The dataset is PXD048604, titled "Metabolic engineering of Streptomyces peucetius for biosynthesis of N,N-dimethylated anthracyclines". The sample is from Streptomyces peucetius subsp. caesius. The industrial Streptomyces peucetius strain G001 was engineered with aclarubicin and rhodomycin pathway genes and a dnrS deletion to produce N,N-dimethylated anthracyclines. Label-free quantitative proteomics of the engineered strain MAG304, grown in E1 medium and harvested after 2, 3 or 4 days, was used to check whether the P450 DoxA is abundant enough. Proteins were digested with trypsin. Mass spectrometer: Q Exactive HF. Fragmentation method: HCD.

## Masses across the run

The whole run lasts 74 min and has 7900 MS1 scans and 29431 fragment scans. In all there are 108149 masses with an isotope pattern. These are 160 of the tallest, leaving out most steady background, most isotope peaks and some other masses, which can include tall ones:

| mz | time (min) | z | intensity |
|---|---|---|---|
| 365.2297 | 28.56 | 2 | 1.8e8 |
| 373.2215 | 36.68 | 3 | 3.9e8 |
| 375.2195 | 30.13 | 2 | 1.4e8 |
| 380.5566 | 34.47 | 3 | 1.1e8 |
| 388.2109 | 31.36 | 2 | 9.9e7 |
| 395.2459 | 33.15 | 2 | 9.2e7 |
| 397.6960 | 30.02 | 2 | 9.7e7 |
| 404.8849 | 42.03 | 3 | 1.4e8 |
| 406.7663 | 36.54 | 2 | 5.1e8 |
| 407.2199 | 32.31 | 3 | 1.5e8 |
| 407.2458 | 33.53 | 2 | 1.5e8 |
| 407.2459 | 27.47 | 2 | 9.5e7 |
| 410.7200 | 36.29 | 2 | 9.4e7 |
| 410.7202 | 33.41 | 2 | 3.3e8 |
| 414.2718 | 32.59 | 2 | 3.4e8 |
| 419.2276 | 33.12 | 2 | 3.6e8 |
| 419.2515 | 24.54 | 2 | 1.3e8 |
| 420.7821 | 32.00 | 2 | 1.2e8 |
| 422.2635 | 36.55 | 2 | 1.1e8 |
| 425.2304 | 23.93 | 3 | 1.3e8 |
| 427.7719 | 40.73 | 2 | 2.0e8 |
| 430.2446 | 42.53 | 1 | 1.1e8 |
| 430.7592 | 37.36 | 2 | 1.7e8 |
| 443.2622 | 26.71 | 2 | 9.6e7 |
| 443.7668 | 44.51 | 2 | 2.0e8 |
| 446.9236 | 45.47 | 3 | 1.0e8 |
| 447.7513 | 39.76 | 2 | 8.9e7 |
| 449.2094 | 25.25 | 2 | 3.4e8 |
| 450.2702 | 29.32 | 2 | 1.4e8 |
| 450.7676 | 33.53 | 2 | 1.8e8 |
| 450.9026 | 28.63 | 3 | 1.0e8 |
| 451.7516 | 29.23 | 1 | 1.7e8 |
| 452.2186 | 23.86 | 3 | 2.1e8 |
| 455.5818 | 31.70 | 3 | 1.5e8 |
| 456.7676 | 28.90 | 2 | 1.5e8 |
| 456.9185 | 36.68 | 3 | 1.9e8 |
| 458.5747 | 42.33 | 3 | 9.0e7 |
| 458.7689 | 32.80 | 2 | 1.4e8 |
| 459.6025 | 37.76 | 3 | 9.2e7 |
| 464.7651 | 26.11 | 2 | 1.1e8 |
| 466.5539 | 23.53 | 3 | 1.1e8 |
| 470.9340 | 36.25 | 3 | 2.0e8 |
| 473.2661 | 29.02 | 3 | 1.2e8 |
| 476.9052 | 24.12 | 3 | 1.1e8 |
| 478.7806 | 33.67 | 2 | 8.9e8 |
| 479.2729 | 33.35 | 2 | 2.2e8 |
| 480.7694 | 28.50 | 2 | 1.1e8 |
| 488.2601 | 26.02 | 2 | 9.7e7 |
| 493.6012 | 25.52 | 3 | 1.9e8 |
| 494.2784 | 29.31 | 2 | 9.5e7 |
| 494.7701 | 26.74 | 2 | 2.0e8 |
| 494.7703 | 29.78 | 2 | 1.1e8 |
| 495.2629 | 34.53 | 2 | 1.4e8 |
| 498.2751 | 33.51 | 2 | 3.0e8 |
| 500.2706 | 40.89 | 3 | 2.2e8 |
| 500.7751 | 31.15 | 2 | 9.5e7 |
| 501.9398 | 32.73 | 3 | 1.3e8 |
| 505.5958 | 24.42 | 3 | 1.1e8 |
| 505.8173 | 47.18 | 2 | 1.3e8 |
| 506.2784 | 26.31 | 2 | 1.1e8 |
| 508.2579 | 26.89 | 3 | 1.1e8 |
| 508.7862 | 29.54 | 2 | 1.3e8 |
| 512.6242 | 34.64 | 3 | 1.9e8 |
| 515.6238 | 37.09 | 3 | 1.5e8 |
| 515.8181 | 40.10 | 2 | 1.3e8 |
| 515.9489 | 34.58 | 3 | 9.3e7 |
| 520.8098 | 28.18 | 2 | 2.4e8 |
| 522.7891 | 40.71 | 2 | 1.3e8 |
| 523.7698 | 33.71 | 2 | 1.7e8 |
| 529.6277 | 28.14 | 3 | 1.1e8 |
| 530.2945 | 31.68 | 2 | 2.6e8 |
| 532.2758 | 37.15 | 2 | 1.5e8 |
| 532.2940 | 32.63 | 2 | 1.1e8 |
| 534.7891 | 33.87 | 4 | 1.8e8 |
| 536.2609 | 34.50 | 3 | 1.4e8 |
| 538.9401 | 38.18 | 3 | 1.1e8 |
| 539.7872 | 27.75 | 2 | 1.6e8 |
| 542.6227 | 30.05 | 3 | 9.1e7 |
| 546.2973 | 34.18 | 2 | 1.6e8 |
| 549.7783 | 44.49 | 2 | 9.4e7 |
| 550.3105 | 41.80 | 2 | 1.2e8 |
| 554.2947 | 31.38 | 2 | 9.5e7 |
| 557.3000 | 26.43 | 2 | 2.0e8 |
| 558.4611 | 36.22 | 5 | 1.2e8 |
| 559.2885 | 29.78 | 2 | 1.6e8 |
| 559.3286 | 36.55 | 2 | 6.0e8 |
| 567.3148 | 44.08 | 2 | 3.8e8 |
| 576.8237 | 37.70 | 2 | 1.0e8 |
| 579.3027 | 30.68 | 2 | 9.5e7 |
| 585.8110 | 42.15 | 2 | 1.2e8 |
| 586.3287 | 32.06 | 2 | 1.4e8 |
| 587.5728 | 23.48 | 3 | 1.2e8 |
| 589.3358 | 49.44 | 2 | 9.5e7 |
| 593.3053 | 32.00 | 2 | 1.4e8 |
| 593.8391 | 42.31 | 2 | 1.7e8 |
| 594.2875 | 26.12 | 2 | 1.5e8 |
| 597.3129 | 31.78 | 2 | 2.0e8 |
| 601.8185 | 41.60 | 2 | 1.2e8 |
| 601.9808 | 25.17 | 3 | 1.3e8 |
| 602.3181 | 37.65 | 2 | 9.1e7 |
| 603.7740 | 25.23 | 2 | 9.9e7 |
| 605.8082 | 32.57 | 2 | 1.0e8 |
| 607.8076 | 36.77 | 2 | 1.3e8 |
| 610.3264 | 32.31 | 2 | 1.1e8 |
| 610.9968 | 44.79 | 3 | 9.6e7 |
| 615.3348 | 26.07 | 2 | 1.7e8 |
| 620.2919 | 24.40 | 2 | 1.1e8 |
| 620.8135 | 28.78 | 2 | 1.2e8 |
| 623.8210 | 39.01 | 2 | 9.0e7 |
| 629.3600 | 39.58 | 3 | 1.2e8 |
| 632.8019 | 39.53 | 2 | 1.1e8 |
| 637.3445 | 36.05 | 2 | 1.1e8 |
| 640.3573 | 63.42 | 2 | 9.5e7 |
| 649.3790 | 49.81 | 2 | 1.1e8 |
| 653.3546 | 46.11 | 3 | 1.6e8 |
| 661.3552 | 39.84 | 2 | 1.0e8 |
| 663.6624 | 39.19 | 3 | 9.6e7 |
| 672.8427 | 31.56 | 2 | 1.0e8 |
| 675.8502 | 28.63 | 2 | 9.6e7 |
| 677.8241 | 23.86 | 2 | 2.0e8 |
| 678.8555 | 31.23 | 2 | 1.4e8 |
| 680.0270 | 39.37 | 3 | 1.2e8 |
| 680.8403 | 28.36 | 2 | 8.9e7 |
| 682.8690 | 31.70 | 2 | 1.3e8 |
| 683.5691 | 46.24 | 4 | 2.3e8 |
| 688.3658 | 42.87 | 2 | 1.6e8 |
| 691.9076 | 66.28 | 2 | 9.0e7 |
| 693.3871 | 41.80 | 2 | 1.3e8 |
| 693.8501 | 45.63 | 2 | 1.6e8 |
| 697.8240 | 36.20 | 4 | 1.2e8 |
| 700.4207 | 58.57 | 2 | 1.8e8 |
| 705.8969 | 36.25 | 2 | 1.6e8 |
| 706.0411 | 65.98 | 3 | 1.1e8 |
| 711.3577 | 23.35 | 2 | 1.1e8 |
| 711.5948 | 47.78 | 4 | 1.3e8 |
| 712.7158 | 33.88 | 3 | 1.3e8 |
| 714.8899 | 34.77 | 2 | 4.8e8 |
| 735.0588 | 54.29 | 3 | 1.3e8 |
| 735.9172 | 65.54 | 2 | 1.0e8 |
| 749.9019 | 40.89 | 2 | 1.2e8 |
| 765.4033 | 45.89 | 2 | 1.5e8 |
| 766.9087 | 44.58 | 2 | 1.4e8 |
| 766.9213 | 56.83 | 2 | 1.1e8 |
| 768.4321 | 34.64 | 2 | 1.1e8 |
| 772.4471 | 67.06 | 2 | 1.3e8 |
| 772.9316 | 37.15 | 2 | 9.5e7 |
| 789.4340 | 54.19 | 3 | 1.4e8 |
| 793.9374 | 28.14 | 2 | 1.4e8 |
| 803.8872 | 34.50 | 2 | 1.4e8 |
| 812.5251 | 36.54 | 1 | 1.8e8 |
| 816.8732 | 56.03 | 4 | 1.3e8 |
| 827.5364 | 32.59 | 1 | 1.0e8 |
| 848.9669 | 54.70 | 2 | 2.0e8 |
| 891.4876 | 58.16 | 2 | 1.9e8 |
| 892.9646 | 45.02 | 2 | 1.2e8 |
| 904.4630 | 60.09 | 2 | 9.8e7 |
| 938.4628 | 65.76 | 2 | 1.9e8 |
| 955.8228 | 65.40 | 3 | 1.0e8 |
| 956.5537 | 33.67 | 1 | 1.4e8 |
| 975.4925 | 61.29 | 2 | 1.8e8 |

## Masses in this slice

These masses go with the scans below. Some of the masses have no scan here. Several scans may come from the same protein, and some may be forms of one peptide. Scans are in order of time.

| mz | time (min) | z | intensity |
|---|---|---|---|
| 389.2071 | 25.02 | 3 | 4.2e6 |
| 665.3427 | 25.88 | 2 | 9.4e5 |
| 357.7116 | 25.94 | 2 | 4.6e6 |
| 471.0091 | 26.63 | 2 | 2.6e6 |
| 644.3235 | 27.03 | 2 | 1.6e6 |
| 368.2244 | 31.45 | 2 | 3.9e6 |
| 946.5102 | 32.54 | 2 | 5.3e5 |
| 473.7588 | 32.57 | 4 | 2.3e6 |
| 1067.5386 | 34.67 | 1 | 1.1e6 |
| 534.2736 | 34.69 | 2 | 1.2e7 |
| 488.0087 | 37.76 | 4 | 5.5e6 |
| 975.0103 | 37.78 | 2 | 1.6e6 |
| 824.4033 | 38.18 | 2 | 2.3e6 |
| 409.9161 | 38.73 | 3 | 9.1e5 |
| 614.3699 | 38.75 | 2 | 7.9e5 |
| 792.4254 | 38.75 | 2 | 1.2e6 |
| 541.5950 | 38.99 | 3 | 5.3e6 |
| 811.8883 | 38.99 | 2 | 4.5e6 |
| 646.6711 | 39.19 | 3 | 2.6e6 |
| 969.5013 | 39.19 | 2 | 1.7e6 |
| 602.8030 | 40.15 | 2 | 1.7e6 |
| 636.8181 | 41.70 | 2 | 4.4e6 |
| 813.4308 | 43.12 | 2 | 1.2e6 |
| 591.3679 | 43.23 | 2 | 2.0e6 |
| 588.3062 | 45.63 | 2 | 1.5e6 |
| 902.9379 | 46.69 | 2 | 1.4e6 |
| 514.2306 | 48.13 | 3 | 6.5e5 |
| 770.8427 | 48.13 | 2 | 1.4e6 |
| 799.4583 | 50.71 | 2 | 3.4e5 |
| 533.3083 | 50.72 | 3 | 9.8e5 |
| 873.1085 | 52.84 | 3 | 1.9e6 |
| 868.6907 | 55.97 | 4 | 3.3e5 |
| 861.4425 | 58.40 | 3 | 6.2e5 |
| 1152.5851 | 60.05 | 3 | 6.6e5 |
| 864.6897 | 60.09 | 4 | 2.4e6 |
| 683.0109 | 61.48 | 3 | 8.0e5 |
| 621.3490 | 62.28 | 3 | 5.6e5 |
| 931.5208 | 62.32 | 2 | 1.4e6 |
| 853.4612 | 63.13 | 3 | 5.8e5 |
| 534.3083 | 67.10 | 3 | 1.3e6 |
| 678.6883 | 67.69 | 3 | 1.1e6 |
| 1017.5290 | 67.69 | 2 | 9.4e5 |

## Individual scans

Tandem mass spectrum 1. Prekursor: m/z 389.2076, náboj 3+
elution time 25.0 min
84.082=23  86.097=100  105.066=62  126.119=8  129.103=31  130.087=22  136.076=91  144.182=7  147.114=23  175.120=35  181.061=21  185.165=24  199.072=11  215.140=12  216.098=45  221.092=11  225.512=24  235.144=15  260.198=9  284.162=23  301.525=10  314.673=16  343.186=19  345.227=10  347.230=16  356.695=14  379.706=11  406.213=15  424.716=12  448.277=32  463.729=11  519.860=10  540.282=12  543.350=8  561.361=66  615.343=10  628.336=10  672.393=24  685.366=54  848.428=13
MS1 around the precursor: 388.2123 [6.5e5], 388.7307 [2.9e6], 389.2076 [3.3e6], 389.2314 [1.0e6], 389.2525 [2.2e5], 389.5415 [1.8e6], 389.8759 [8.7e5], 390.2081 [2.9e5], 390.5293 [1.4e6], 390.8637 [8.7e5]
Fragment ions: none
Top candidate: no peptide assigned

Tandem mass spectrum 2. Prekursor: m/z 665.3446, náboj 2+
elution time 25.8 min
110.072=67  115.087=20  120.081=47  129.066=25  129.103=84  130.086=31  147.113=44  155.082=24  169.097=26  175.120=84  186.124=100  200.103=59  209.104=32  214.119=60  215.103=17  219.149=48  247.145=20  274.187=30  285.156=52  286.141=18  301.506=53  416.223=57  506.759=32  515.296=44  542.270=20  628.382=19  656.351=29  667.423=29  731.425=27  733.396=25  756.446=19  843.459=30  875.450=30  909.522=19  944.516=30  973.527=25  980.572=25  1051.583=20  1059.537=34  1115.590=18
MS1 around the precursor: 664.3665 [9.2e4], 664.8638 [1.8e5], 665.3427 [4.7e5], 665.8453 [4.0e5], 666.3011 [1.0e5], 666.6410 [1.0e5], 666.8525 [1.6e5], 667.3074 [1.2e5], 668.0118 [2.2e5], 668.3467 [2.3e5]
Fragment ions:
175.120,y1+ +R
416.223,y4+ +GPS
515.296,y5+ +V
628.382,y6+ +I
756.446,y7+ +Q
843.459,y8+ +S
944.516,y9+ +T
1059.537,y10+ +D
129.066,b2+ +AG
200.103,b3+ +A
Top candidate: AGAADTSQIVGPSR
Confidence: almost certain, 99%

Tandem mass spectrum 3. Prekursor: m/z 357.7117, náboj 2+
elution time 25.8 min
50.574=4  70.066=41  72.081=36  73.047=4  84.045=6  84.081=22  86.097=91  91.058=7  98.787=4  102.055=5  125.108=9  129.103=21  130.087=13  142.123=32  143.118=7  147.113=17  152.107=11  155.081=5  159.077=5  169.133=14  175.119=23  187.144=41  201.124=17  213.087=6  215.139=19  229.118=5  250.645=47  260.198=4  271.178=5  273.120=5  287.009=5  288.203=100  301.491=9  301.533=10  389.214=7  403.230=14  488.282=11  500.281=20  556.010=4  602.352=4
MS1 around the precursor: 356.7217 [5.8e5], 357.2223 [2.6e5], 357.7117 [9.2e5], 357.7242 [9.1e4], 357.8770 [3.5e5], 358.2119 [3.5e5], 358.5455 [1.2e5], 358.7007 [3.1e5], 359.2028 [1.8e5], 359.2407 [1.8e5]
Fragment ions: none
Top candidate: no confident match

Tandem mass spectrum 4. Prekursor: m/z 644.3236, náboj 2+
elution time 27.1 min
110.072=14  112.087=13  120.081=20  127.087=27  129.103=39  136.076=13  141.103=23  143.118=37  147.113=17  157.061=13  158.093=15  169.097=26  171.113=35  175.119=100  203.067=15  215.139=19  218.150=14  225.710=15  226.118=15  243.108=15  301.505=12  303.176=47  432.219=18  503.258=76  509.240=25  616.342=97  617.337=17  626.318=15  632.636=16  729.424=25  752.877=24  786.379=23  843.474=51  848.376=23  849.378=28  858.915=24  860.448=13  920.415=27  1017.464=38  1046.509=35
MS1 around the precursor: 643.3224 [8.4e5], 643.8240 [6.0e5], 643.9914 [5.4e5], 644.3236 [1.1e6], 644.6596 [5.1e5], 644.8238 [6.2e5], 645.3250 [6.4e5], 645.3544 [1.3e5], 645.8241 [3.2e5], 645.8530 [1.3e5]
Fragment ions:
175.119,y1+ +R
303.176,y2+ +Q
432.219,y3+ +E
503.258,y4+ +A
616.342,y5+ +L
729.424,y6+ +L
843.474,y7+ +N
203.067,b2+ +SD
158.093,y1-NH3+
112.087,Imm-R-NH3
Top candidate: SDNQNLLAEQR
Confidence: highly likely, 90%

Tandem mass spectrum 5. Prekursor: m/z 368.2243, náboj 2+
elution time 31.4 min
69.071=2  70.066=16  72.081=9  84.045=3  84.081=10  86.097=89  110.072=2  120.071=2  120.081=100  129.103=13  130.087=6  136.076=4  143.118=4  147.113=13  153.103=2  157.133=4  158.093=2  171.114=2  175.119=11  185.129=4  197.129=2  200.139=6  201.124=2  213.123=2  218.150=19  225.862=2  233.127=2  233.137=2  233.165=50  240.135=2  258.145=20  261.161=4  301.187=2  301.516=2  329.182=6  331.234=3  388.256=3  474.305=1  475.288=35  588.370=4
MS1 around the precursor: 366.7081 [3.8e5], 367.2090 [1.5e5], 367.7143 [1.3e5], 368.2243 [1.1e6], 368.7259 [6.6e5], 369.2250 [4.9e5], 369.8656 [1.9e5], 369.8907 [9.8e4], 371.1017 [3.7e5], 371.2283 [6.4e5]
Fragment ions:
147.113,y1+ +K
218.150,y2+ +A
331.234,y3+ +L
388.256,y4+ +G
475.288,y5+ +S
588.370,y6+ +I
261.161,b2+ +FI
129.103,y1-H2O+
130.087,y1-NH3+
200.139,y2-H2O+
201.124,y2-NH3+
233.165,a2+
143.118,int GL-CO
157.133,int LA-CO
171.114,int GL
185.129,int LA
240.135,int ISG-H2O
258.145,int ISG
329.182,int SGLA
84.081,Imm-K-NH3
86.097,Imm-L/I
120.081,Imm-F
Top candidate: FISGLAK
Confidence: almost certain, 99%

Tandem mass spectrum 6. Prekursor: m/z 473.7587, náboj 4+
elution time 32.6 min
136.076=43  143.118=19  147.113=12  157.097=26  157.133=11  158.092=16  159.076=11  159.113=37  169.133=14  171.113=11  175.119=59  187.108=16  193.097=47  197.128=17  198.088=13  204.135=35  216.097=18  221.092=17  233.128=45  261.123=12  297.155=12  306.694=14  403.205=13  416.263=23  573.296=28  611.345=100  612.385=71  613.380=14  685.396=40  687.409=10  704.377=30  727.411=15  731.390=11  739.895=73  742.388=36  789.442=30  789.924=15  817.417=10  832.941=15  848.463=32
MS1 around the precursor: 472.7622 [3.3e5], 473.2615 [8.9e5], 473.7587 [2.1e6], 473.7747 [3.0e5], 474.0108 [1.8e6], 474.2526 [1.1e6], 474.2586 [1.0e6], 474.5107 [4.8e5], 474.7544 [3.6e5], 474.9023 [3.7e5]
Fragment ions:
175.119,y1+ +R
403.205,y3+ +NN
611.345,y10++
704.377,y12++ +AD
739.895,y13++ +A
832.941,y15++ +SV
157.097,b2+ +VG
158.092,y1-NH3+
297.155,b4-H2O+
198.088,int GAS-H2O
216.097,int GAS
Top candidate: VGASVAADHREILGINNR
Confidence: highly likely, 90%

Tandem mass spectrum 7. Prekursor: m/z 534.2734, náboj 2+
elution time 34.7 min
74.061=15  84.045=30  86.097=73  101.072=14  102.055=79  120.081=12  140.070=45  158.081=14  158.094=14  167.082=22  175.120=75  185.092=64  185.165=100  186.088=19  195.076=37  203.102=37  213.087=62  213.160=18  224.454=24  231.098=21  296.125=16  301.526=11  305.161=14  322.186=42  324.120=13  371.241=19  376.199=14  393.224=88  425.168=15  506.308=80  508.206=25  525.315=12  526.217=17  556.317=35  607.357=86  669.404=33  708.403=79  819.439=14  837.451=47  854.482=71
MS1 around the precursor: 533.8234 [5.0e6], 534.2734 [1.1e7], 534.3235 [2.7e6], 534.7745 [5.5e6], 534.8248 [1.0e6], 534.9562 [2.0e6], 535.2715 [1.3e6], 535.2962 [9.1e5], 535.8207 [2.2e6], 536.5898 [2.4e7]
Fragment ions:
175.120,y1+ +R
322.186,y2+ +F
393.224,y3+ +A
506.308,y4+ +L
607.357,y5+ +T
708.403,y6+ +T
837.451,y7+ +E
231.098,b2+ +ET
158.094,y1-NH3+
305.161,y2-NH3+
376.199,y3-NH3+
819.439,y7-H2O+
213.087,b2-H2O+
102.055,a1+
203.102,a2+
74.061,Imm-T
84.045,Imm-E-H2O
86.097,Imm-L/I
120.081,Imm-F
Top candidate: ETETTLAFR
Confidence: almost certain, 99%

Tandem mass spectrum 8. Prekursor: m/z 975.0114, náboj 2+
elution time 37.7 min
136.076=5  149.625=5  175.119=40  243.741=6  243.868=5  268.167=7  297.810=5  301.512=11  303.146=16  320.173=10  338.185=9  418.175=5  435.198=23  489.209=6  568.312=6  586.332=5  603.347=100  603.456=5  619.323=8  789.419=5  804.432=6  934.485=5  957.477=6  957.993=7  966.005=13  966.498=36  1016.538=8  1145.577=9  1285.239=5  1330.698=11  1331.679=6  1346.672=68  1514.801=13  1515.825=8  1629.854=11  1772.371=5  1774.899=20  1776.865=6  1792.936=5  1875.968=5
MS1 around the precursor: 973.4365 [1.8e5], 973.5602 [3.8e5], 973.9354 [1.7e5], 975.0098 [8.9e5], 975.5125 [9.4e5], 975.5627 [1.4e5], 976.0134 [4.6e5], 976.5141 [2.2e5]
Fragment ions:
175.119,y1+ +R
603.347,y5+
789.419,y7+ +AD
1016.538,y9+ +NI
1145.577,y10+ +E
1330.698,y12+ +GK
1514.801,y14+ +AL
1629.854,y15+ +D
320.173,b2+ +YR
435.198,b3+ +D
619.323,b5+ +AL
804.432,b7+ +GK
1346.672,b12+
1774.899,b16+
303.146,b2-NH3+
418.175,b3-NH3+
489.209,b4-NH3+
966.005,p-H2O++
966.498,p-NH3++
136.076,Imm-Y
Top candidate: YRDALGKENIADLSVER
Confidence: almost certain, 99%

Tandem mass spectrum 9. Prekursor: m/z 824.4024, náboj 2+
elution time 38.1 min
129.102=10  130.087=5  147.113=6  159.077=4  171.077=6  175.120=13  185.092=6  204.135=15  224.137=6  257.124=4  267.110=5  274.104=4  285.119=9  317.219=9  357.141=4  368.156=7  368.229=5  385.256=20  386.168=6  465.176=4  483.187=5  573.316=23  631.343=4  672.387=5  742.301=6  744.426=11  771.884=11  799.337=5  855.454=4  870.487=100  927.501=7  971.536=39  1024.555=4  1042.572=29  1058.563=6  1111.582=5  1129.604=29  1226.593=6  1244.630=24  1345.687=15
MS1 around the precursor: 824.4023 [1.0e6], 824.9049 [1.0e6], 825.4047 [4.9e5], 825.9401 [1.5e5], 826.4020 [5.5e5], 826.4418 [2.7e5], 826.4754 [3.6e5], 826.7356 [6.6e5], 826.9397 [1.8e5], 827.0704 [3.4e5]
Fragment ions:
175.120,y1+ +R
385.256,y3+ +PI
573.316,y5+ +GM
672.387,y6+ +V
870.487,y8+ +PT
971.536,y9+ +T
1042.572,y10+ +A
1129.604,y11+ +S
1244.630,y12+ +D
1345.687,y13+ +T
368.229,y3-NH3+
1024.555,y10-H2O+
285.119,b4-H2O+
386.168,b5-H2O+
159.077,int SA
274.104,int DSA
Top candidate: GGSTTDSATPTVGMPIR
Confidence: almost certain, 99%

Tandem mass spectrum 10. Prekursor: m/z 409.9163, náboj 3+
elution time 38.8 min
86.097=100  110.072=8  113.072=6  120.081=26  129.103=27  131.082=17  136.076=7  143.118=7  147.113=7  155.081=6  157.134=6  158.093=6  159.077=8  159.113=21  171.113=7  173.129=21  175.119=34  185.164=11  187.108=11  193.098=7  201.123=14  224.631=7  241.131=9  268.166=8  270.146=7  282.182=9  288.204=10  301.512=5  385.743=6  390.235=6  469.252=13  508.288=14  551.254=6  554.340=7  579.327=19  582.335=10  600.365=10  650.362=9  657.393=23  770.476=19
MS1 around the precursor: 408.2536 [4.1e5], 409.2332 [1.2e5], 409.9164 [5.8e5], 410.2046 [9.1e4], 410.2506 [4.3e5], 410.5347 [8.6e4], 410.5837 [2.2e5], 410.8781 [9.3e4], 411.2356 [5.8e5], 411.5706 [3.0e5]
Fragment ions:
147.113,y1+ +K
390.235,y3+ +KD
657.393,y6+ +GPL
770.476,y7+ +I
385.743,y7++
159.077,b2+ +AS
129.103,y1-H2O+
187.108,y3-NH3++
131.082,a2+
268.166,int IGP
86.097,Imm-L/I
Top candidate: ASLSVIGPLKDK
Confidence: almost certain, 99%

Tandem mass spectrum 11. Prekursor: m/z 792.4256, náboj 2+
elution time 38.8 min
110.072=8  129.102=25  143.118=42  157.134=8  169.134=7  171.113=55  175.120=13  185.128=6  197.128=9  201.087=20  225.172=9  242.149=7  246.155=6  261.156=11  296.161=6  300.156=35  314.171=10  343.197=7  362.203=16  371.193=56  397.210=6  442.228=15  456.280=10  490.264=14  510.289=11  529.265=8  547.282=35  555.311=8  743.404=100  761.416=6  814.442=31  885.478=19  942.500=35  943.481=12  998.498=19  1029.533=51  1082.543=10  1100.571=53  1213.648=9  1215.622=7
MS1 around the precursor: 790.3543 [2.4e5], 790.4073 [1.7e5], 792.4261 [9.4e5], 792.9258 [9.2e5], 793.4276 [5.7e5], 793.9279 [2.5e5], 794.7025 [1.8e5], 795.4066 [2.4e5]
Fragment ions:
261.156,y3+ +GGK
362.203,y4+ +T
490.264,y6+ +GA
547.282,y7+ +G
743.404,y9+ +PV
814.442,y10+ +A
885.478,y11+ +A
942.500,y12+ +G
1029.533,y13+ +S
1100.571,y14+ +A
1213.648,y15+ +I
171.113,b2+ +GL
300.156,b3+ +E
371.193,b4+ +A
555.311,b6+ +IA
129.102,y1-H2O+
143.118,a2+
343.197,a4+
157.134,int AI-CO
169.134,int PV-CO
185.128,int AI
197.128,int PV
201.087,int EA
296.161,int LEA-H2O
314.171,int LEA
Top candidate: GLEAIASGAAPVGGATGGK
Confidence: almost certain, 99%

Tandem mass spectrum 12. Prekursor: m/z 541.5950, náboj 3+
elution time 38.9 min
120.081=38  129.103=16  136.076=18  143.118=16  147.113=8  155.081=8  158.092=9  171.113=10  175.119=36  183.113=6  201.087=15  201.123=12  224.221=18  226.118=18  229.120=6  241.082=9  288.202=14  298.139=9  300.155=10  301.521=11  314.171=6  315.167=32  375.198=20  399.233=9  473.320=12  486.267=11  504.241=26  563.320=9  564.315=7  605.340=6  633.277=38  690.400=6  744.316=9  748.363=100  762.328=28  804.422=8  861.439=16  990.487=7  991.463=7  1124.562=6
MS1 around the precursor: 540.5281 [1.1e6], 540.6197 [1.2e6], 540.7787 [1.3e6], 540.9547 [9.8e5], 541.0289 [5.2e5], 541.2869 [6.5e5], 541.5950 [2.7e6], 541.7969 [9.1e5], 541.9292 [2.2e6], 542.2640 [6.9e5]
Fragment ions:
175.119,y1+ +R
375.198,y3+ +AE
504.241,y4+ +E
633.277,y5+ +E
762.328,y6+ +E
399.233,b3+ +RLE
486.267,b4+ +S
748.363,b6+ +FD
861.439,b7+ +L
990.487,b8+ +E
158.092,y1-NH3+
744.316,y6-H2O+
201.087,int EA
201.123,int DL-CO
229.120,int DL
120.081,Imm-F
Top candidate: RLESFDLEEEAER
Confidence: almost certain, 99%

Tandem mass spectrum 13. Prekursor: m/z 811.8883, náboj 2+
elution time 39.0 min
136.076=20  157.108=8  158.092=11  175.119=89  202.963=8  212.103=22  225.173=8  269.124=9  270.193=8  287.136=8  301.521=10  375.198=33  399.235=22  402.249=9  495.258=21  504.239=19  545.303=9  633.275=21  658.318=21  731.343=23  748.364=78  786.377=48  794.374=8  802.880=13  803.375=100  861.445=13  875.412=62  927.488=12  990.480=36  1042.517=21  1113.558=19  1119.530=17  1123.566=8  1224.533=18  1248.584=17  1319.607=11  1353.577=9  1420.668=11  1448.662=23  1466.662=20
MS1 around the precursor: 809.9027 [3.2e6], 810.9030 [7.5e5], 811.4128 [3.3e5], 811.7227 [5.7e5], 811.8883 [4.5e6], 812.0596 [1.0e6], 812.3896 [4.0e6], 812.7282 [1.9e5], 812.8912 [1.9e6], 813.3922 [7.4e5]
Same neutral mass as scan 12, in a different charge state and at about the same time. Recurring here: that scan's b3+, b6+, b7+, b8+, y1+, y3+, y4+ and y5+.
Fragment ions:
175.119,y1+ +R
375.198,y3+ +AE
504.239,y4+ +E
633.275,y5+ +E
875.412,y7+ +LE
1224.533,y10+ +SFD
1353.577,y11+ +E
1466.662,y12+ +L
270.193,b2+ +RL
399.235,b3+ +E
748.364,b6+ +SFD
861.445,b7+ +L
990.480,b8+ +E
1119.530,b9+ +E
1248.584,b10+ +E
1319.607,b11+ +A
1448.662,b12+ +E
157.108,y1-H2O+
158.092,y1-NH3+
287.136,y2-NH3+
731.343,b6-NH3+
802.880,p-H2O++
803.375,p-NH3++
Top candidate: RLESFDLEEEAER
Confidence: almost certain, 99%

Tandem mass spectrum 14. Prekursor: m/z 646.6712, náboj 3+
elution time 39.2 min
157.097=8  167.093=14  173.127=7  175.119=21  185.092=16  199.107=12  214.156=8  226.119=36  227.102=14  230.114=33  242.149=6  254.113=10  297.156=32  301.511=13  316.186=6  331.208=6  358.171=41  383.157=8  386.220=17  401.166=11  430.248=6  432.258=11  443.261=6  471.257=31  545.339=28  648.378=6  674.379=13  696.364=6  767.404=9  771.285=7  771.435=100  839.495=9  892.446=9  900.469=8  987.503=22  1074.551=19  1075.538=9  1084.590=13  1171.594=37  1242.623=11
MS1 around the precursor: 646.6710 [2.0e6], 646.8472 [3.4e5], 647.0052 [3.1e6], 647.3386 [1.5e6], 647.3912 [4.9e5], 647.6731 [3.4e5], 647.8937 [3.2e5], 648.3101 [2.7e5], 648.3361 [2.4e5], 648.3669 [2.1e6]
Fragment ions:
175.119,y1+ +R
331.208,y3+ +GV
432.258,y4+ +T
545.339,y5+ +L
674.379,y6+ +E
771.435,y7+ +P
386.220,y7++
900.469,y8+ +E
987.503,y9+ +S
1074.551,y10+ +S
1171.594,y11+ +P
1242.623,y12+ +A
230.114,b2+ +TQ
358.171,b3+ +Q
471.257,b4+ +L
696.364,b6+ +PQ
767.404,b7+ +A
443.261,a4+
157.097,int GV
185.092,int PS
199.107,int EP-CO
214.156,int QL-CO
226.119,int PQ
227.102,int EP
242.149,int QL
297.156,int PQA
401.166,int PSSE
Top candidate: TQQLPQAPSSEPELTGVR
Confidence: almost certain, 99%

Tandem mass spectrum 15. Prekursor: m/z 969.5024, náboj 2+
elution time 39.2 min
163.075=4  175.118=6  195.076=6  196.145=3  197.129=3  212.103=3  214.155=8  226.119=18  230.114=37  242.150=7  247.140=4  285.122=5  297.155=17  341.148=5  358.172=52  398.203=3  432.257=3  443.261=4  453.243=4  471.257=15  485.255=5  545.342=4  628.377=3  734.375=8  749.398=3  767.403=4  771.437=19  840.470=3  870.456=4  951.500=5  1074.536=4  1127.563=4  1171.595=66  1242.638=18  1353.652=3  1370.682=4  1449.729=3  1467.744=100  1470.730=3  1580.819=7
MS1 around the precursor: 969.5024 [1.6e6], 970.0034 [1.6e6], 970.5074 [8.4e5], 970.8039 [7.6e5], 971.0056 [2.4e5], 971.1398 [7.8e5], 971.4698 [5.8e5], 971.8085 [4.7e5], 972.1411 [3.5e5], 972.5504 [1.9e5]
The same neutral mass as scan 14, in a different charge state and at about the same time. Recurring here: scan 14's b7+, y1+, y4+, y5+, y7+, y10+, y11+ and y12+.
Fragment ions:
175.118,y1+ +R
432.257,y4+ +TGV
545.342,y5+ +L
771.437,y7+ +PE
1074.536,y10+ +SSE
1171.595,y11+ +P
1242.638,y12+ +A
1370.682,y13+ +Q
1467.744,y14+ +P
734.375,y14++
1580.819,y15+ +L
230.114,b2+ +TQ
358.172,b3+ +Q
471.257,b4+ +L
767.403,b7+ +PQA
951.500,b9+ +PS
485.255,y9-H2O++
1353.652,y13-NH3+
1449.729,y14-H2O+
212.103,b2-H2O+
341.148,b3-NH3+
453.243,b4-H2O+
749.398,b7-H2O+
443.261,a4+
214.155,int QL-CO
226.119,int PQ
242.150,int QL
297.155,int PQA
Top candidate: TQQLPQAPSSEPELTGVR
Confidence: almost certain, 99%

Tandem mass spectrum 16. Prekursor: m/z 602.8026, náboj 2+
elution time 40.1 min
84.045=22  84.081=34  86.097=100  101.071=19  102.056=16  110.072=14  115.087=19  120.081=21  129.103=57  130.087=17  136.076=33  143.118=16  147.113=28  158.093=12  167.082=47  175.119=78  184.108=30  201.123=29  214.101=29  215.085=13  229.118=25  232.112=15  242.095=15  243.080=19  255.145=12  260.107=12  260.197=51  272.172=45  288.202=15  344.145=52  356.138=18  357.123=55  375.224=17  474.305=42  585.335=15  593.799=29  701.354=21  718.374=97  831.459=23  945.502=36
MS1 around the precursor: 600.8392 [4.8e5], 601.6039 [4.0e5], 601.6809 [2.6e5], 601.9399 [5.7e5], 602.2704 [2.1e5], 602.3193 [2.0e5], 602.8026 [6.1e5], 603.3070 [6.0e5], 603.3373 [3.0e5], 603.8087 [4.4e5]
Fragment ions:
175.119,y1+ +R
288.202,y2+ +L
474.305,y4+ +SV
718.374,y6+ +N[Deamidated]E
831.459,y7+ +L
945.502,y8+ +N
260.107,b2+ +QM
158.093,y1-NH3+
585.335,y5-H2O+
701.354,y6-NH3+
242.095,b2-H2O+
243.080,b2-NH3+
356.138,b3-H2O+
357.123,b3-NH3+
101.071,a1+
232.112,a2+
593.799,p-H2O++
201.123,int LN[Deamidated]-CO
229.118,int LN[Deamidated]
84.045,Imm-E-H2O
86.097,Imm-L/I
102.056,Imm-E
Top candidate: QMNLN[Deamidated]ESVLR
Confidence: almost certain, 98%

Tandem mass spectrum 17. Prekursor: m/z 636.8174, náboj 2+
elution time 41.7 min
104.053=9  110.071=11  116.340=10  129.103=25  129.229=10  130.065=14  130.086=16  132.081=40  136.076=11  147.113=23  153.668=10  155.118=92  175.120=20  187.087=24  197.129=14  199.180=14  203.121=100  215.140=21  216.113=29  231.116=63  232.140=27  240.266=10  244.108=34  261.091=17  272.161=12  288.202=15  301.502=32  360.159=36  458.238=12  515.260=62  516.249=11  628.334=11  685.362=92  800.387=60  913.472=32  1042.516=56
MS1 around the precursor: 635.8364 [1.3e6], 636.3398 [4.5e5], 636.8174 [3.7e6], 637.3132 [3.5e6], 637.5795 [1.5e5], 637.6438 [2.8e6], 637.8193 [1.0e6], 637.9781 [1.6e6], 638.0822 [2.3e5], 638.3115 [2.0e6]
Fragment ions:
175.120,y1+ +R
232.140,y2+ +G
458.238,y4+ +PE
515.260,y5+ +G
628.334,y6+ +L
685.362,y7+ +G
800.387,y8+ +D
913.472,y9+ +I
1042.516,y10+ +E
231.116,b2+ +VM
360.159,b3+ +E
203.121,a2+
261.091,int ME
104.053,Imm-M
Top candidate: VMEIDGLGPEGR
Confidence: almost certain, 99%

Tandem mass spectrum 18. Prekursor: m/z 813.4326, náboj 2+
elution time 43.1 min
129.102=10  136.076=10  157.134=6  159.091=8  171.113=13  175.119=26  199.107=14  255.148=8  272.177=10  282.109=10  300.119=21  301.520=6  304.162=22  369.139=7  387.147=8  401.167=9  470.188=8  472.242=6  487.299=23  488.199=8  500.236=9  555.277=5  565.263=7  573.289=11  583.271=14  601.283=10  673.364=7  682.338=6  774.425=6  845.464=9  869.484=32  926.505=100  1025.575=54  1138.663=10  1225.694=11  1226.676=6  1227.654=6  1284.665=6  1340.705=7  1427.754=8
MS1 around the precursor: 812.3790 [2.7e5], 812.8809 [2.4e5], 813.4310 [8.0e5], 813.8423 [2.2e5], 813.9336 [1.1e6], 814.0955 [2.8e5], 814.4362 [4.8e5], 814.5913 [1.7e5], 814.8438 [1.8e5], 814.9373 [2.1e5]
Fragment ions:
175.119,y1+ +R
487.299,y4+ +QAI
673.364,y6+ +AD
869.484,y8+ +PV
926.505,y9+ +G
1025.575,y10+ +V
1138.663,y11+ +L
1225.694,y12+ +S
1427.754,y14+ +SD
199.107,b2+ +TP
401.167,b4+ +SD
488.199,b5+ +S
601.283,b6+ +L
470.188,b5-H2O+
583.271,b6-H2O+
682.338,b7-H2O+
171.113,a2+
573.289,a6+
282.109,int PSD-H2O
300.119,int PSD
500.236,int PSDSL
Top candidate: TPSDSLVGPVADQAIR
Confidence: almost certain, 99%

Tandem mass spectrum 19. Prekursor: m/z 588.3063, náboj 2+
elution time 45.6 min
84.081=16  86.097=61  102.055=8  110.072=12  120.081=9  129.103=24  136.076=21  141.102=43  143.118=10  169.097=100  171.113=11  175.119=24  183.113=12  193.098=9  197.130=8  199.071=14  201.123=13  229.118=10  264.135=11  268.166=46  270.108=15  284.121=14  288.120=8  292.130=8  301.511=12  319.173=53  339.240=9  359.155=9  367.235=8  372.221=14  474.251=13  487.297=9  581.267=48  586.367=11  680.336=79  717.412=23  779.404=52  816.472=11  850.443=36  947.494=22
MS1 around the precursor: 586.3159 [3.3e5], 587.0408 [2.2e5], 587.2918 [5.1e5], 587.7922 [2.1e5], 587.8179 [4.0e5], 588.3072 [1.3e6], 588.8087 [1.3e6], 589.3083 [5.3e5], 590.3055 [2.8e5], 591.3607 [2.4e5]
Fragment ions:
175.119,y1+ +R
319.173,y3+ +GS
581.267,y5+ +FD
680.336,y6+ +V
779.404,y7+ +V
850.443,y8+ +A
947.494,y9+ +P
474.251,y9++
229.118,b2+ +LD
201.123,a2+
141.102,int PA-CO
143.118,int AV-CO
169.097,int PA
171.113,int AV
268.166,int PAV
367.235,int PAVV
86.097,Imm-L/I
120.081,Imm-F
Top candidate: LDPAVVFDGSR
Confidence: almost certain, 99%

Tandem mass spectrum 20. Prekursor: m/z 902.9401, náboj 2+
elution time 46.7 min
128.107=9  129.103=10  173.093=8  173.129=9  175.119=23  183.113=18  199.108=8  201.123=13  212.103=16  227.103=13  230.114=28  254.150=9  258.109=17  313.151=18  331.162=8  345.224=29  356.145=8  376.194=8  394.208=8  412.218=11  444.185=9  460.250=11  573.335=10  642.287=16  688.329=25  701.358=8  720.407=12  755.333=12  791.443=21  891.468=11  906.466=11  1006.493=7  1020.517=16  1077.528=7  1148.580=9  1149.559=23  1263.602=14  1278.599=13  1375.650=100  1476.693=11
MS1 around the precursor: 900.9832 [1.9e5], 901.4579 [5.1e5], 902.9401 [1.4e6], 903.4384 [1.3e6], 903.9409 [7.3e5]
Fragment ions:
175.119,y1+ +R
345.224,y3+ +AV
460.250,y4+ +D
573.335,y5+ +L
720.407,y6+ +F
791.443,y7+ +A
906.466,y8+ +D
1020.517,y9+ +N
1149.559,y10+ +E
1278.599,y11+ +E
1375.650,y12+ +P
688.329,y12++
1476.693,y13+ +T
201.123,b2+ +VT
183.113,b2-H2O+
254.150,b3-H2O+
412.218,b5-H2O+
173.129,a2+
173.093,int TA
199.108,int TP
212.103,int TAG-H2O
227.103,int PE
230.114,int TAG
331.162,int TAGT
356.145,int PEE
Top candidate: VTAGTPEENDAFLDAVR
Confidence: almost certain, 99%

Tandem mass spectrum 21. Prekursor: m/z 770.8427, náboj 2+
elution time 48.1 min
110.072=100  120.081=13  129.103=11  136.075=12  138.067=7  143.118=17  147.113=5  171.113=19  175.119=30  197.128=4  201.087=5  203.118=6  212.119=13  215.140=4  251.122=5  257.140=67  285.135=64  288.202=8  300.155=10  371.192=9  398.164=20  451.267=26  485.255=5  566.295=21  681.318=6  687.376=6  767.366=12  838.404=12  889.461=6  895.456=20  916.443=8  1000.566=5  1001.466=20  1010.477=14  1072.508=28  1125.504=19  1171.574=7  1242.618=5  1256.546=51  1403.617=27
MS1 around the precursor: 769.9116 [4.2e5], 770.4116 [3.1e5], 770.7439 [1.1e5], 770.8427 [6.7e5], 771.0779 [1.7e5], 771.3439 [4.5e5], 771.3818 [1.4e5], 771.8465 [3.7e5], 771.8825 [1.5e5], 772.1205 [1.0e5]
Fragment ions:
175.119,y1+ +R
288.202,y2+ +I
451.267,y3+ +Y
566.295,y4+ +D
681.318,y5+ +D
895.456,y7+ +TI
1010.477,y8+ +D
1125.504,y9+ +D
1256.546,y10+ +M
1403.617,y11+ +F
285.135,b2+ +HF
398.164,b3-H2O+
257.140,a2+
197.128,int TI-H2O
215.140,int TI
110.072,Imm-H
120.081,Imm-F
136.075,Imm-Y
Top candidate: HFMDDTIDDYIR
Confidence: almost certain, 99%

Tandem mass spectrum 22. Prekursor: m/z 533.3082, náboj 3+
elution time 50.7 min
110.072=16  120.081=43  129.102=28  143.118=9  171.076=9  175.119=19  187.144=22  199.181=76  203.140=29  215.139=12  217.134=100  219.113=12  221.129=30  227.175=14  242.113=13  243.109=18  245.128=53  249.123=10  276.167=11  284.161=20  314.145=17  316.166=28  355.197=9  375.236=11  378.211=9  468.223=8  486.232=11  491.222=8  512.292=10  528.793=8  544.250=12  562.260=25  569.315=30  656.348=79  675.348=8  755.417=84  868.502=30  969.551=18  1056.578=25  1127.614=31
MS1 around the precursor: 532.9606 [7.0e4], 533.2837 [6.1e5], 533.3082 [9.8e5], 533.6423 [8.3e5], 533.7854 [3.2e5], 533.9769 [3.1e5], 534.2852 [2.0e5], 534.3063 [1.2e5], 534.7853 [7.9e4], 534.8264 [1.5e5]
Fragment ions:
175.119,y1+ +R
276.167,y2+ +T
375.236,y3+ +V
512.292,y4+ +H
569.315,y5+ +G
656.348,y6+ +S
755.417,y7+ +V
378.211,y7++
868.502,y8+ +I
969.551,y9+ +T
1056.578,y10+ +S
528.793,y10++
1127.614,y11+ +A
227.175,b2+ +II
199.181,a2+
187.144,int TI-CO
215.139,int TI
217.134,int PF-CO
219.113,int FA
245.128,int PF
316.166,int PFA
110.072,Imm-H
120.081,Imm-F
Top candidate: IIPFASTIVSGHVTR
Confidence: almost certain, 99%

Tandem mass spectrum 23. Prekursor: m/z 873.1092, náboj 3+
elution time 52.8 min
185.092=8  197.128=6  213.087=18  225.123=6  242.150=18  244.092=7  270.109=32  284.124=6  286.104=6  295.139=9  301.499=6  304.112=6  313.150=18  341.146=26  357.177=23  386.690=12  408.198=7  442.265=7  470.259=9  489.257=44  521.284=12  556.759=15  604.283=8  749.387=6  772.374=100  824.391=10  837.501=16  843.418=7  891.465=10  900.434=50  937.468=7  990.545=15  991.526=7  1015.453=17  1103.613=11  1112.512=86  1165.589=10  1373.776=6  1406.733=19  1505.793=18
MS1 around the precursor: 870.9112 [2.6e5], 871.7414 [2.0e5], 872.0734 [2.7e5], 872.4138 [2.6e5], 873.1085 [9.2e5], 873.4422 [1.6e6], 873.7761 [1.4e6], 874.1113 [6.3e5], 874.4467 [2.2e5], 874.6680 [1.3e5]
Fragment ions:
489.257,y4+
604.283,y5+ +D
772.374,y7+ +PA
386.690,y7++
843.418,y8+ +A
900.434,y9+ +G
1015.453,y10+ +D
1112.512,y11+ +P
556.759,y11++
242.150,b2+ +LQ
357.177,b3+ +D
470.259,b4+ +L
891.465,b8+
990.545,b9+ +V
1103.613,b10+ +I
1406.733,b13+ +STD
1505.793,b14+ +V
225.123,b2-NH3+
442.265,a4+
185.092,int PD-CO
197.128,int VP
213.087,int PD
244.092,int QD
270.109,int PDG
284.124,int PAD
286.104,int STD-H2O
304.112,int STD
341.146,int PDGA
408.198,int GNHV
Top candidate: LQDLIGNHVISTDVPDGAPADWAGR
Confidence: almost certain, 99%

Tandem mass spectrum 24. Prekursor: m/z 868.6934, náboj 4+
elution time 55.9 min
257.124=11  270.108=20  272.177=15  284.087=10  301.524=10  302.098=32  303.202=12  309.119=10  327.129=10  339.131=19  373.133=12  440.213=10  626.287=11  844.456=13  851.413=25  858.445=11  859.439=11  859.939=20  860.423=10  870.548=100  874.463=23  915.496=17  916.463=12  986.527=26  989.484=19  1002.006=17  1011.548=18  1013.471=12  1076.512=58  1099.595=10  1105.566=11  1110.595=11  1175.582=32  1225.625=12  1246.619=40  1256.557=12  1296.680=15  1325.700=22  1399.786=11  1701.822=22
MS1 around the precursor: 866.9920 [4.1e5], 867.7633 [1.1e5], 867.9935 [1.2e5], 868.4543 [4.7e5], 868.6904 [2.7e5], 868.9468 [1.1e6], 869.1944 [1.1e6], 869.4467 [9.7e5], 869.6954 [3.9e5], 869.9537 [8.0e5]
Fragment ions:
858.445,y16++
1002.006,y19++ +TAD
1105.566,y32+++
1013.471,b10+
1256.557,b12+ +WG
Top candidate: RTNPEAGETGWGLVTADEPM[Oxidation]RPGTTLESLAGLK selected as M+1
Confidence: about even, 45%

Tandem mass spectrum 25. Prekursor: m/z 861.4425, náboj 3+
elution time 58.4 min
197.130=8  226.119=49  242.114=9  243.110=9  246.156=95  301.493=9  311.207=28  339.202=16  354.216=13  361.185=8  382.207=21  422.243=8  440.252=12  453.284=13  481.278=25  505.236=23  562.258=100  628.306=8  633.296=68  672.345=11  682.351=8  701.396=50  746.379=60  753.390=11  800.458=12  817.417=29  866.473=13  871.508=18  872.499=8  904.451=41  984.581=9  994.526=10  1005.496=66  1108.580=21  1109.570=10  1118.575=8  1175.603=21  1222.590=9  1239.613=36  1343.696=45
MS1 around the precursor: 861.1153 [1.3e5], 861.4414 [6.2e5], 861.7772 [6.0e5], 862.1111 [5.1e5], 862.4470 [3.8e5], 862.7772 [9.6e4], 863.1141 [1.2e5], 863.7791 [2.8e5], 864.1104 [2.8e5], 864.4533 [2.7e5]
Fragment ions:
246.156,y2+ +AR
361.185,y3+ +D
505.236,y5+ +GS
562.258,y6+ +G
633.296,y7+ +A
746.379,y8+ +L
817.417,y9+ +A
904.451,y10+ +S
1005.496,y11+ +T
1118.575,y12+ +I
1175.603,y13+ +G
1343.696,y15+ +PA
672.345,y15++
382.207,b5+
481.278,b6+ +V
682.351,b8+ +SN
753.390,b9+ +A
866.473,b10+ +L
994.526,b12+ +GA
1108.580,b13+ +N
1239.613,b14+ +M
1222.590,b14-NH3+
354.216,a5+
453.284,a6+
197.130,int PV
226.119,int PAG
243.110,int GAN
339.202,int PAGI
440.252,int PAGIT
Top candidate: AGGPVVSNALGANMPAGITSALAGGSDAR
Confidence: almost certain, 99%

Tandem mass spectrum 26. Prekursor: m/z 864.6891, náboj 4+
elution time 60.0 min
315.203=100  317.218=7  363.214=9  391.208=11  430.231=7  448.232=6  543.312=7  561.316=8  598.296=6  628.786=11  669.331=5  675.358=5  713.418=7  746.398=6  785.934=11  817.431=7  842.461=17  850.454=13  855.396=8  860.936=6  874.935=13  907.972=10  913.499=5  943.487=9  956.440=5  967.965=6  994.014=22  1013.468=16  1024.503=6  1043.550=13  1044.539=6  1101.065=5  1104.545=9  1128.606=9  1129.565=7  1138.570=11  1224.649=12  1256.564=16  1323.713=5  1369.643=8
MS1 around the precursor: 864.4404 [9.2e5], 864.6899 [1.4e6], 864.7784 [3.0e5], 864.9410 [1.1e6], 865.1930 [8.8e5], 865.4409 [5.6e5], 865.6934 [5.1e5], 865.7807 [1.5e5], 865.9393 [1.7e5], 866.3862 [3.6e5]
Fragment ions:
317.218,y3+ +GLK
785.934,y15++
850.454,y16++ +E
907.972,y17++ +D
943.487,y18++ +A
994.014,y19++ +T
1043.550,y20++ +V
1128.606,y22++ +GL
598.296,b5+
669.331,b6+ +A
855.396,b8+ +GE
956.440,b9+ +T
1013.468,b10+ +G
1256.564,b12+ +WG
628.786,b12++
1369.643,b13+ +L
Top candidate: RTNPEAGETGWGLVTADEPMRPGTTLESLAGLK selected as M+1
Confidence: highly likely, 90%

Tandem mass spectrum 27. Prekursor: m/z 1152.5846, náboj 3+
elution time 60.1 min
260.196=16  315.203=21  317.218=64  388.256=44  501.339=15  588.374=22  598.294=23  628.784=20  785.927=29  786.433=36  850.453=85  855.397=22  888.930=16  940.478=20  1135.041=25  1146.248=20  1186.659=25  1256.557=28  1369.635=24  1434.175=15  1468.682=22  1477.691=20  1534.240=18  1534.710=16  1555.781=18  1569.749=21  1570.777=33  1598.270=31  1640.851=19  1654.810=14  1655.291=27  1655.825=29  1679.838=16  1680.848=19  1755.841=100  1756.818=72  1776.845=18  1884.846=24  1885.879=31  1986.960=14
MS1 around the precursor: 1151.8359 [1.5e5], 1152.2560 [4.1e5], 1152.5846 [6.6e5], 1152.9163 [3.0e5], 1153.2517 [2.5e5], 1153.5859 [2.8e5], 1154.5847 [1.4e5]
Fragment ions:
260.196,y2+ +LK
317.218,y3+ +G
388.256,y4+ +A
501.339,y5+ +L
588.374,y6+ +S
1186.659,y12+
785.927,y15++ +PMR
850.453,y16++ +E
598.294,b5+
855.397,b8+ +AGE
1256.557,b12+
628.784,b12++
1369.635,b13+ +L
1569.749,b15+ +VT
1755.841,b17+ +AD
1884.846,b18+ +E
1135.041,b21++ +PMR
1434.175,b27++
1477.691,b28++ +S
1534.240,b29++ +L
1598.270,b31++ +AG
1654.810,b32++ +L
1468.682,b28-H2O++
1146.248,p-H2O+++
786.433,y15++ M+1
Top candidate: RTNPEAGETGWGLVTADEPMRPGTTLESLAGLK selected as M+1
Confidence: highly likely, 90%

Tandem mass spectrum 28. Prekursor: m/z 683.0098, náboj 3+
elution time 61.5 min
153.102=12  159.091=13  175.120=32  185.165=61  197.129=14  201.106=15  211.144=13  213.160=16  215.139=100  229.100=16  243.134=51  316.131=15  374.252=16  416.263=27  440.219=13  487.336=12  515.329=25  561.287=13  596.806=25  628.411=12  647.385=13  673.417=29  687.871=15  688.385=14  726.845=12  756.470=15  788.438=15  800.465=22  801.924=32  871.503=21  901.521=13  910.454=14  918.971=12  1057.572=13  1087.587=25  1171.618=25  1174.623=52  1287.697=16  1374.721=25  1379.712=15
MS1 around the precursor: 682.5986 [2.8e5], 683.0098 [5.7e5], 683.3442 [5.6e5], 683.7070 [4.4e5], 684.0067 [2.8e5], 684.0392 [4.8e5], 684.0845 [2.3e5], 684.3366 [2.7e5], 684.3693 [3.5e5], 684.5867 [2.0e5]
Fragment ions:
175.120,y1+ +R
374.252,y3+ +AK
487.336,y4+ +I
673.417,y5+ +W
788.438,y6+ +D
901.521,y7+ +L
1087.587,y9+ +GE
1174.623,y10+ +S
1287.697,y11+ +L
1374.721,y12+ +S
687.871,y12++
801.924,y14++ +PM
243.134,b2+ +LE
215.139,a2+
201.106,int PM-CO
229.100,int PM
316.131,int PMS
159.091,Imm-W
Top candidate: LESDPMSLSGELDWIAKR
Confidence: almost certain, 99%
Likely interfering peptide: VIDQTLAHNWDQLVGLAR [z=3] - b2+ 213.160, y4+ 416.263, y5+ 515.329, y6+ 628.411, y7+ 756.470, y8+ 871.503, y10+ 1171.618, y12+ 1379.712

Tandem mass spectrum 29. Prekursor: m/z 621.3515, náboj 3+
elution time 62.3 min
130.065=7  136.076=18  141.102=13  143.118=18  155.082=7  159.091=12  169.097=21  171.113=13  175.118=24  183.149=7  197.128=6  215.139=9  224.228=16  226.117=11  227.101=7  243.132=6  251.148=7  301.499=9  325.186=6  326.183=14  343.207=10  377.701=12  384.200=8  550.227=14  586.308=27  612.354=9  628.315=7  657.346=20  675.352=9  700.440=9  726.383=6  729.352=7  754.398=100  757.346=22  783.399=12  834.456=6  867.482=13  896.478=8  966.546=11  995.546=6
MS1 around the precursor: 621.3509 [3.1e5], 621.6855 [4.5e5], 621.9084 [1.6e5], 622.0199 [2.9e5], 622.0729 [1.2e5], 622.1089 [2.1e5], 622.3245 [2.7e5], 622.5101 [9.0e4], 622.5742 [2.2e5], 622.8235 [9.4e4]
Fragment ions:
175.118,y1+ +R
343.207,y3+ +PA
586.308,y5+ +GW
657.346,y6+ +A
754.398,y7+ +P
377.701,y7++
867.482,y8+ +I
966.546,y9+ +V
171.113,b2+ +GL
783.399,b9+
896.478,b10+ +L
995.546,b11+ +V
326.183,y3-NH3+
143.118,a2+
141.102,int PA-CO
169.097,int PA
226.117,int PAG
159.091,Imm-W
Top candidate: GLVDAGAQALVIPAGWPAR
Confidence: almost certain, 99%

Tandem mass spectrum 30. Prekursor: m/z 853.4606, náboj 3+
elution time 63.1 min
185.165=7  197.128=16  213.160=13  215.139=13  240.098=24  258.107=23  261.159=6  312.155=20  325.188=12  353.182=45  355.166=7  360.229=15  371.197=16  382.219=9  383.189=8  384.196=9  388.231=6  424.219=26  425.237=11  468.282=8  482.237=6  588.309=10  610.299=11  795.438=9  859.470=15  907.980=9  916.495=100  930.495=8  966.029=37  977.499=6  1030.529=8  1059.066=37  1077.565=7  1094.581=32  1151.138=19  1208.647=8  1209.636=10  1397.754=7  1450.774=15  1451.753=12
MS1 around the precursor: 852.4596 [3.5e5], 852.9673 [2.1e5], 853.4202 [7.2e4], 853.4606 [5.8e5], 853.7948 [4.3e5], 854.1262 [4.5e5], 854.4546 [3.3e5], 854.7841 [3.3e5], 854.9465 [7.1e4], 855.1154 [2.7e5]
Fragment ions:
388.231,y3+ +NVR
588.309,y5+ +AE
859.470,y8+ +GTI
930.495,y9+ +A
1077.565,y10+ +F
1450.774,y13+ +PYL
916.495,y16++ +PQR
966.029,y17++ +V
1059.066,y18++ +W
1094.581,y19++ +A
1151.138,y20++ +L
258.107,b2+ +EQ
371.197,b3+ +L
795.438,y14-NH3++
907.980,y16-NH3++
240.098,b2-H2O+
353.182,b3-H2O+
424.219,b4-H2O+
610.299,b5-H2O+
977.499,b17-NH3++
197.128,int VP
215.139,int TI
261.159,int LF
325.188,int VPQ
382.219,int PQR
Top candidate: EQLAWVPQRPYLFAGTIAENVR
Confidence: almost certain, 99%

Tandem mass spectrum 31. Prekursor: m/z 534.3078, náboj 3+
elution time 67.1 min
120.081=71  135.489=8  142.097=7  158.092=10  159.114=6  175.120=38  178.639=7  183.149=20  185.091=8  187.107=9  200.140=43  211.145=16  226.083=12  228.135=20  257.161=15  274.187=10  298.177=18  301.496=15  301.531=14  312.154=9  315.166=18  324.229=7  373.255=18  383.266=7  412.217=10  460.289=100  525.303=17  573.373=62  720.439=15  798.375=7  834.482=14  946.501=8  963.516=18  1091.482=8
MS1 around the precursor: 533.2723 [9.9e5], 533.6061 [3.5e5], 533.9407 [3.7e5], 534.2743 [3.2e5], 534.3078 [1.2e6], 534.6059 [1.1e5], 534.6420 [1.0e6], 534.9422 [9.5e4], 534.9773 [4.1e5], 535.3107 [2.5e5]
Fragment ions:
175.120,y1+ +R
274.187,y2+ +V
373.255,y3+ +V
460.289,y4+ +S
573.373,y5+ +L
720.439,y6+ +F
834.482,y7+ +N
963.516,y8+ +E
228.135,b2+ +[Carbamidomethyl]-AV
315.166,b3+ +S
412.217,b4+ +P
525.303,b5+ +L
158.092,y1-NH3+
257.161,y2-NH3+
946.501,y8-NH3+
200.140,a2+
159.114,int VS-CO
183.149,int PL-CO
185.091,int SP
187.107,int VS
211.145,int PL
298.177,int SPL
324.229,int PLI
120.081,Imm-F
Top candidate: [Carbamidomethyl]-AVSPLIENFLSVVR
Confidence: more likely than not, 75%

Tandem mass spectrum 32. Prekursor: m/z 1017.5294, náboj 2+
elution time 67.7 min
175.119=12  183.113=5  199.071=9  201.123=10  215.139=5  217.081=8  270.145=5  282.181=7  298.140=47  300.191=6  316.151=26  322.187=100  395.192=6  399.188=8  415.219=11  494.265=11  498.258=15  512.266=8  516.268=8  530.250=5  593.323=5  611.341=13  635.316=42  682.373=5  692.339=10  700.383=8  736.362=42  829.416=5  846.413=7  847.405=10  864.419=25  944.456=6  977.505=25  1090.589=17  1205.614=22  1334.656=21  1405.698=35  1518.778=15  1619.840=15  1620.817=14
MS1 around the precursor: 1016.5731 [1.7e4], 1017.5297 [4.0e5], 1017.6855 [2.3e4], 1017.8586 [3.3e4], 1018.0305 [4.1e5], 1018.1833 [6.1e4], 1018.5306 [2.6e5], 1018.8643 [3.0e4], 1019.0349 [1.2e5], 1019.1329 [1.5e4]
Fragment ions:
175.119,y1+ +R
322.187,y2+ +F
635.316,y5+ +PTD
736.362,y6+ +T
864.419,y7+ +Q
977.505,y8+ +L
1090.589,y9+ +L
1205.614,y10+ +D
1334.656,y11+ +E
1405.698,y12+ +A
1518.778,y13+ +L
1619.840,y14+ +T
217.081,b2+ +DT
316.151,b3+ +V
415.219,b4+ +V
516.268,b5+ +T
700.383,b7+ +LA
944.456,b9+ +ED
846.413,y7-H2O+
199.071,b2-H2O+
298.140,b3-H2O+
498.258,b5-H2O+
611.341,b6-H2O+
682.373,b7-H2O+
183.113,int TV-H2O
201.123,int TV
215.139,int TL
282.181,int TVV-H2O
300.191,int TVV
Top candidate: DTVVTLAEDLLQTPTDFR
Confidence: almost certain, 99%

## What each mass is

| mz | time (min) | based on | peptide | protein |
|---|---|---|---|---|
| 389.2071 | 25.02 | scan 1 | not assigned | - |
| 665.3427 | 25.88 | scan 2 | AGAADTSQIVGPSR | - |
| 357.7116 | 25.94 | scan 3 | not assigned | - |
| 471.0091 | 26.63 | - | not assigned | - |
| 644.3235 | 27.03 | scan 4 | SDNQNLLAEQR | DeoR/GlpR family DNA-binding transcription regulator (A0ABY6I359) |
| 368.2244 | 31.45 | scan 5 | FISGLAK | - |
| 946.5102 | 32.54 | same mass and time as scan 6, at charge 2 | VGASVAADHREILGINNR | - |
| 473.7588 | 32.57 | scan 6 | VGASVAADHREILGINNR | - |
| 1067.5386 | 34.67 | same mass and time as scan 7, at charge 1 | ETETTLAFR | - |
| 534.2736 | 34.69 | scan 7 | ETETTLAFR | - |
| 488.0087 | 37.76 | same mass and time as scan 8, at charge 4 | YRDALGKENIADLSVER | - |
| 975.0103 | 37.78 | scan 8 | YRDALGKENIADLSVER | - |
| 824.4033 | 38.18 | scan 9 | GGSTTDSATPTVGMPIR | - |
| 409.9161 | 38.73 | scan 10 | ASLSVIGPLKDK | - |
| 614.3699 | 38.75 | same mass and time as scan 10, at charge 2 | ASLSVIGPLKDK | - |
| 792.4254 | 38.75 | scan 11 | GLEAIASGAAPVGGATGGK | - |
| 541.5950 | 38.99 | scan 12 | RLESFDLEEEAER | - |
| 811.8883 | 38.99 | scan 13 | RLESFDLEEEAER | - |
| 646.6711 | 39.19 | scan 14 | TQQLPQAPSSEPELTGVR | - |
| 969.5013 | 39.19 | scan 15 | TQQLPQAPSSEPELTGVR | - |
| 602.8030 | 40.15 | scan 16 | QMNLN[Deamidated]ESVLR | rpsF |
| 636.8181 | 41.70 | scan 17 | VMEIDGLGPEGR | - |
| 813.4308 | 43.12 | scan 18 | TPSDSLVGPVADQAIR | DeoR/GlpR family DNA-binding transcription regulator (A0ABY6I359) |
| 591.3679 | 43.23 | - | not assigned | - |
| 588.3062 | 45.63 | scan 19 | LDPAVVFDGSR | - |
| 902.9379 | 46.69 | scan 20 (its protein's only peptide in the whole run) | VTAGTPEENDAFLDAVR | hisC (rests on one peptide) |
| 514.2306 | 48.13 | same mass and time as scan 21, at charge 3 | HFMDDTIDDYIR | - |
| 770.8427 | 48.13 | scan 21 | HFMDDTIDDYIR | - |
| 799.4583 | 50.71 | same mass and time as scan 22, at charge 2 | IIPFASTIVSGHVTR | - |
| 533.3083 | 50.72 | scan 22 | IIPFASTIVSGHVTR | - |
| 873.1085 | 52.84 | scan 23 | LQDLIGNHVISTDVPDGAPADWAGR | - |
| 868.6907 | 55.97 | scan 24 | RTNPEAGETGWGLVTADEPM[Oxidation]RPGTTLESLAGLK selected as M+1 (only a guess) | - |
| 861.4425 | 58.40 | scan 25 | AGGPVVSNALGANMPAGITSALAGGSDAR | - |
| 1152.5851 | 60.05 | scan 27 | RTNPEAGETGWGLVTADEPMRPGTTLESLAGLK selected as M+1 | - |
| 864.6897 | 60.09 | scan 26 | RTNPEAGETGWGLVTADEPMRPGTTLESLAGLK selected as M+1 | - |
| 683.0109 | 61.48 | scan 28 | LESDPMSLSGELDWIAKR | - |
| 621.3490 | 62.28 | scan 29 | GLVDAGAQALVIPAGWPAR | - |
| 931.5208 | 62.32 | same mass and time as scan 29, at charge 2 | GLVDAGAQALVIPAGWPAR | - |
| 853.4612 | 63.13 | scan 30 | EQLAWVPQRPYLFAGTIAENVR | - |
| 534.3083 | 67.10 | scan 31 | [Carbamidomethyl]-AVSPLIENFLSVVR (uncertain) | rpsF, if the peptide is right |
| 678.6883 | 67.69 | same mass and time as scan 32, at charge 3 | DTVVTLAEDLLQTPTDFR | - |
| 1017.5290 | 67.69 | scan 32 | DTVVTLAEDLLQTPTDFR | - |

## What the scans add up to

- Scans 4 and 18: 2 peptides of DeoR/GlpR family DNA-binding transcription regulator (OGH68_04080, A0ABY6I359). These scans cover residues 2-12 and 164-179 of its 291 residues.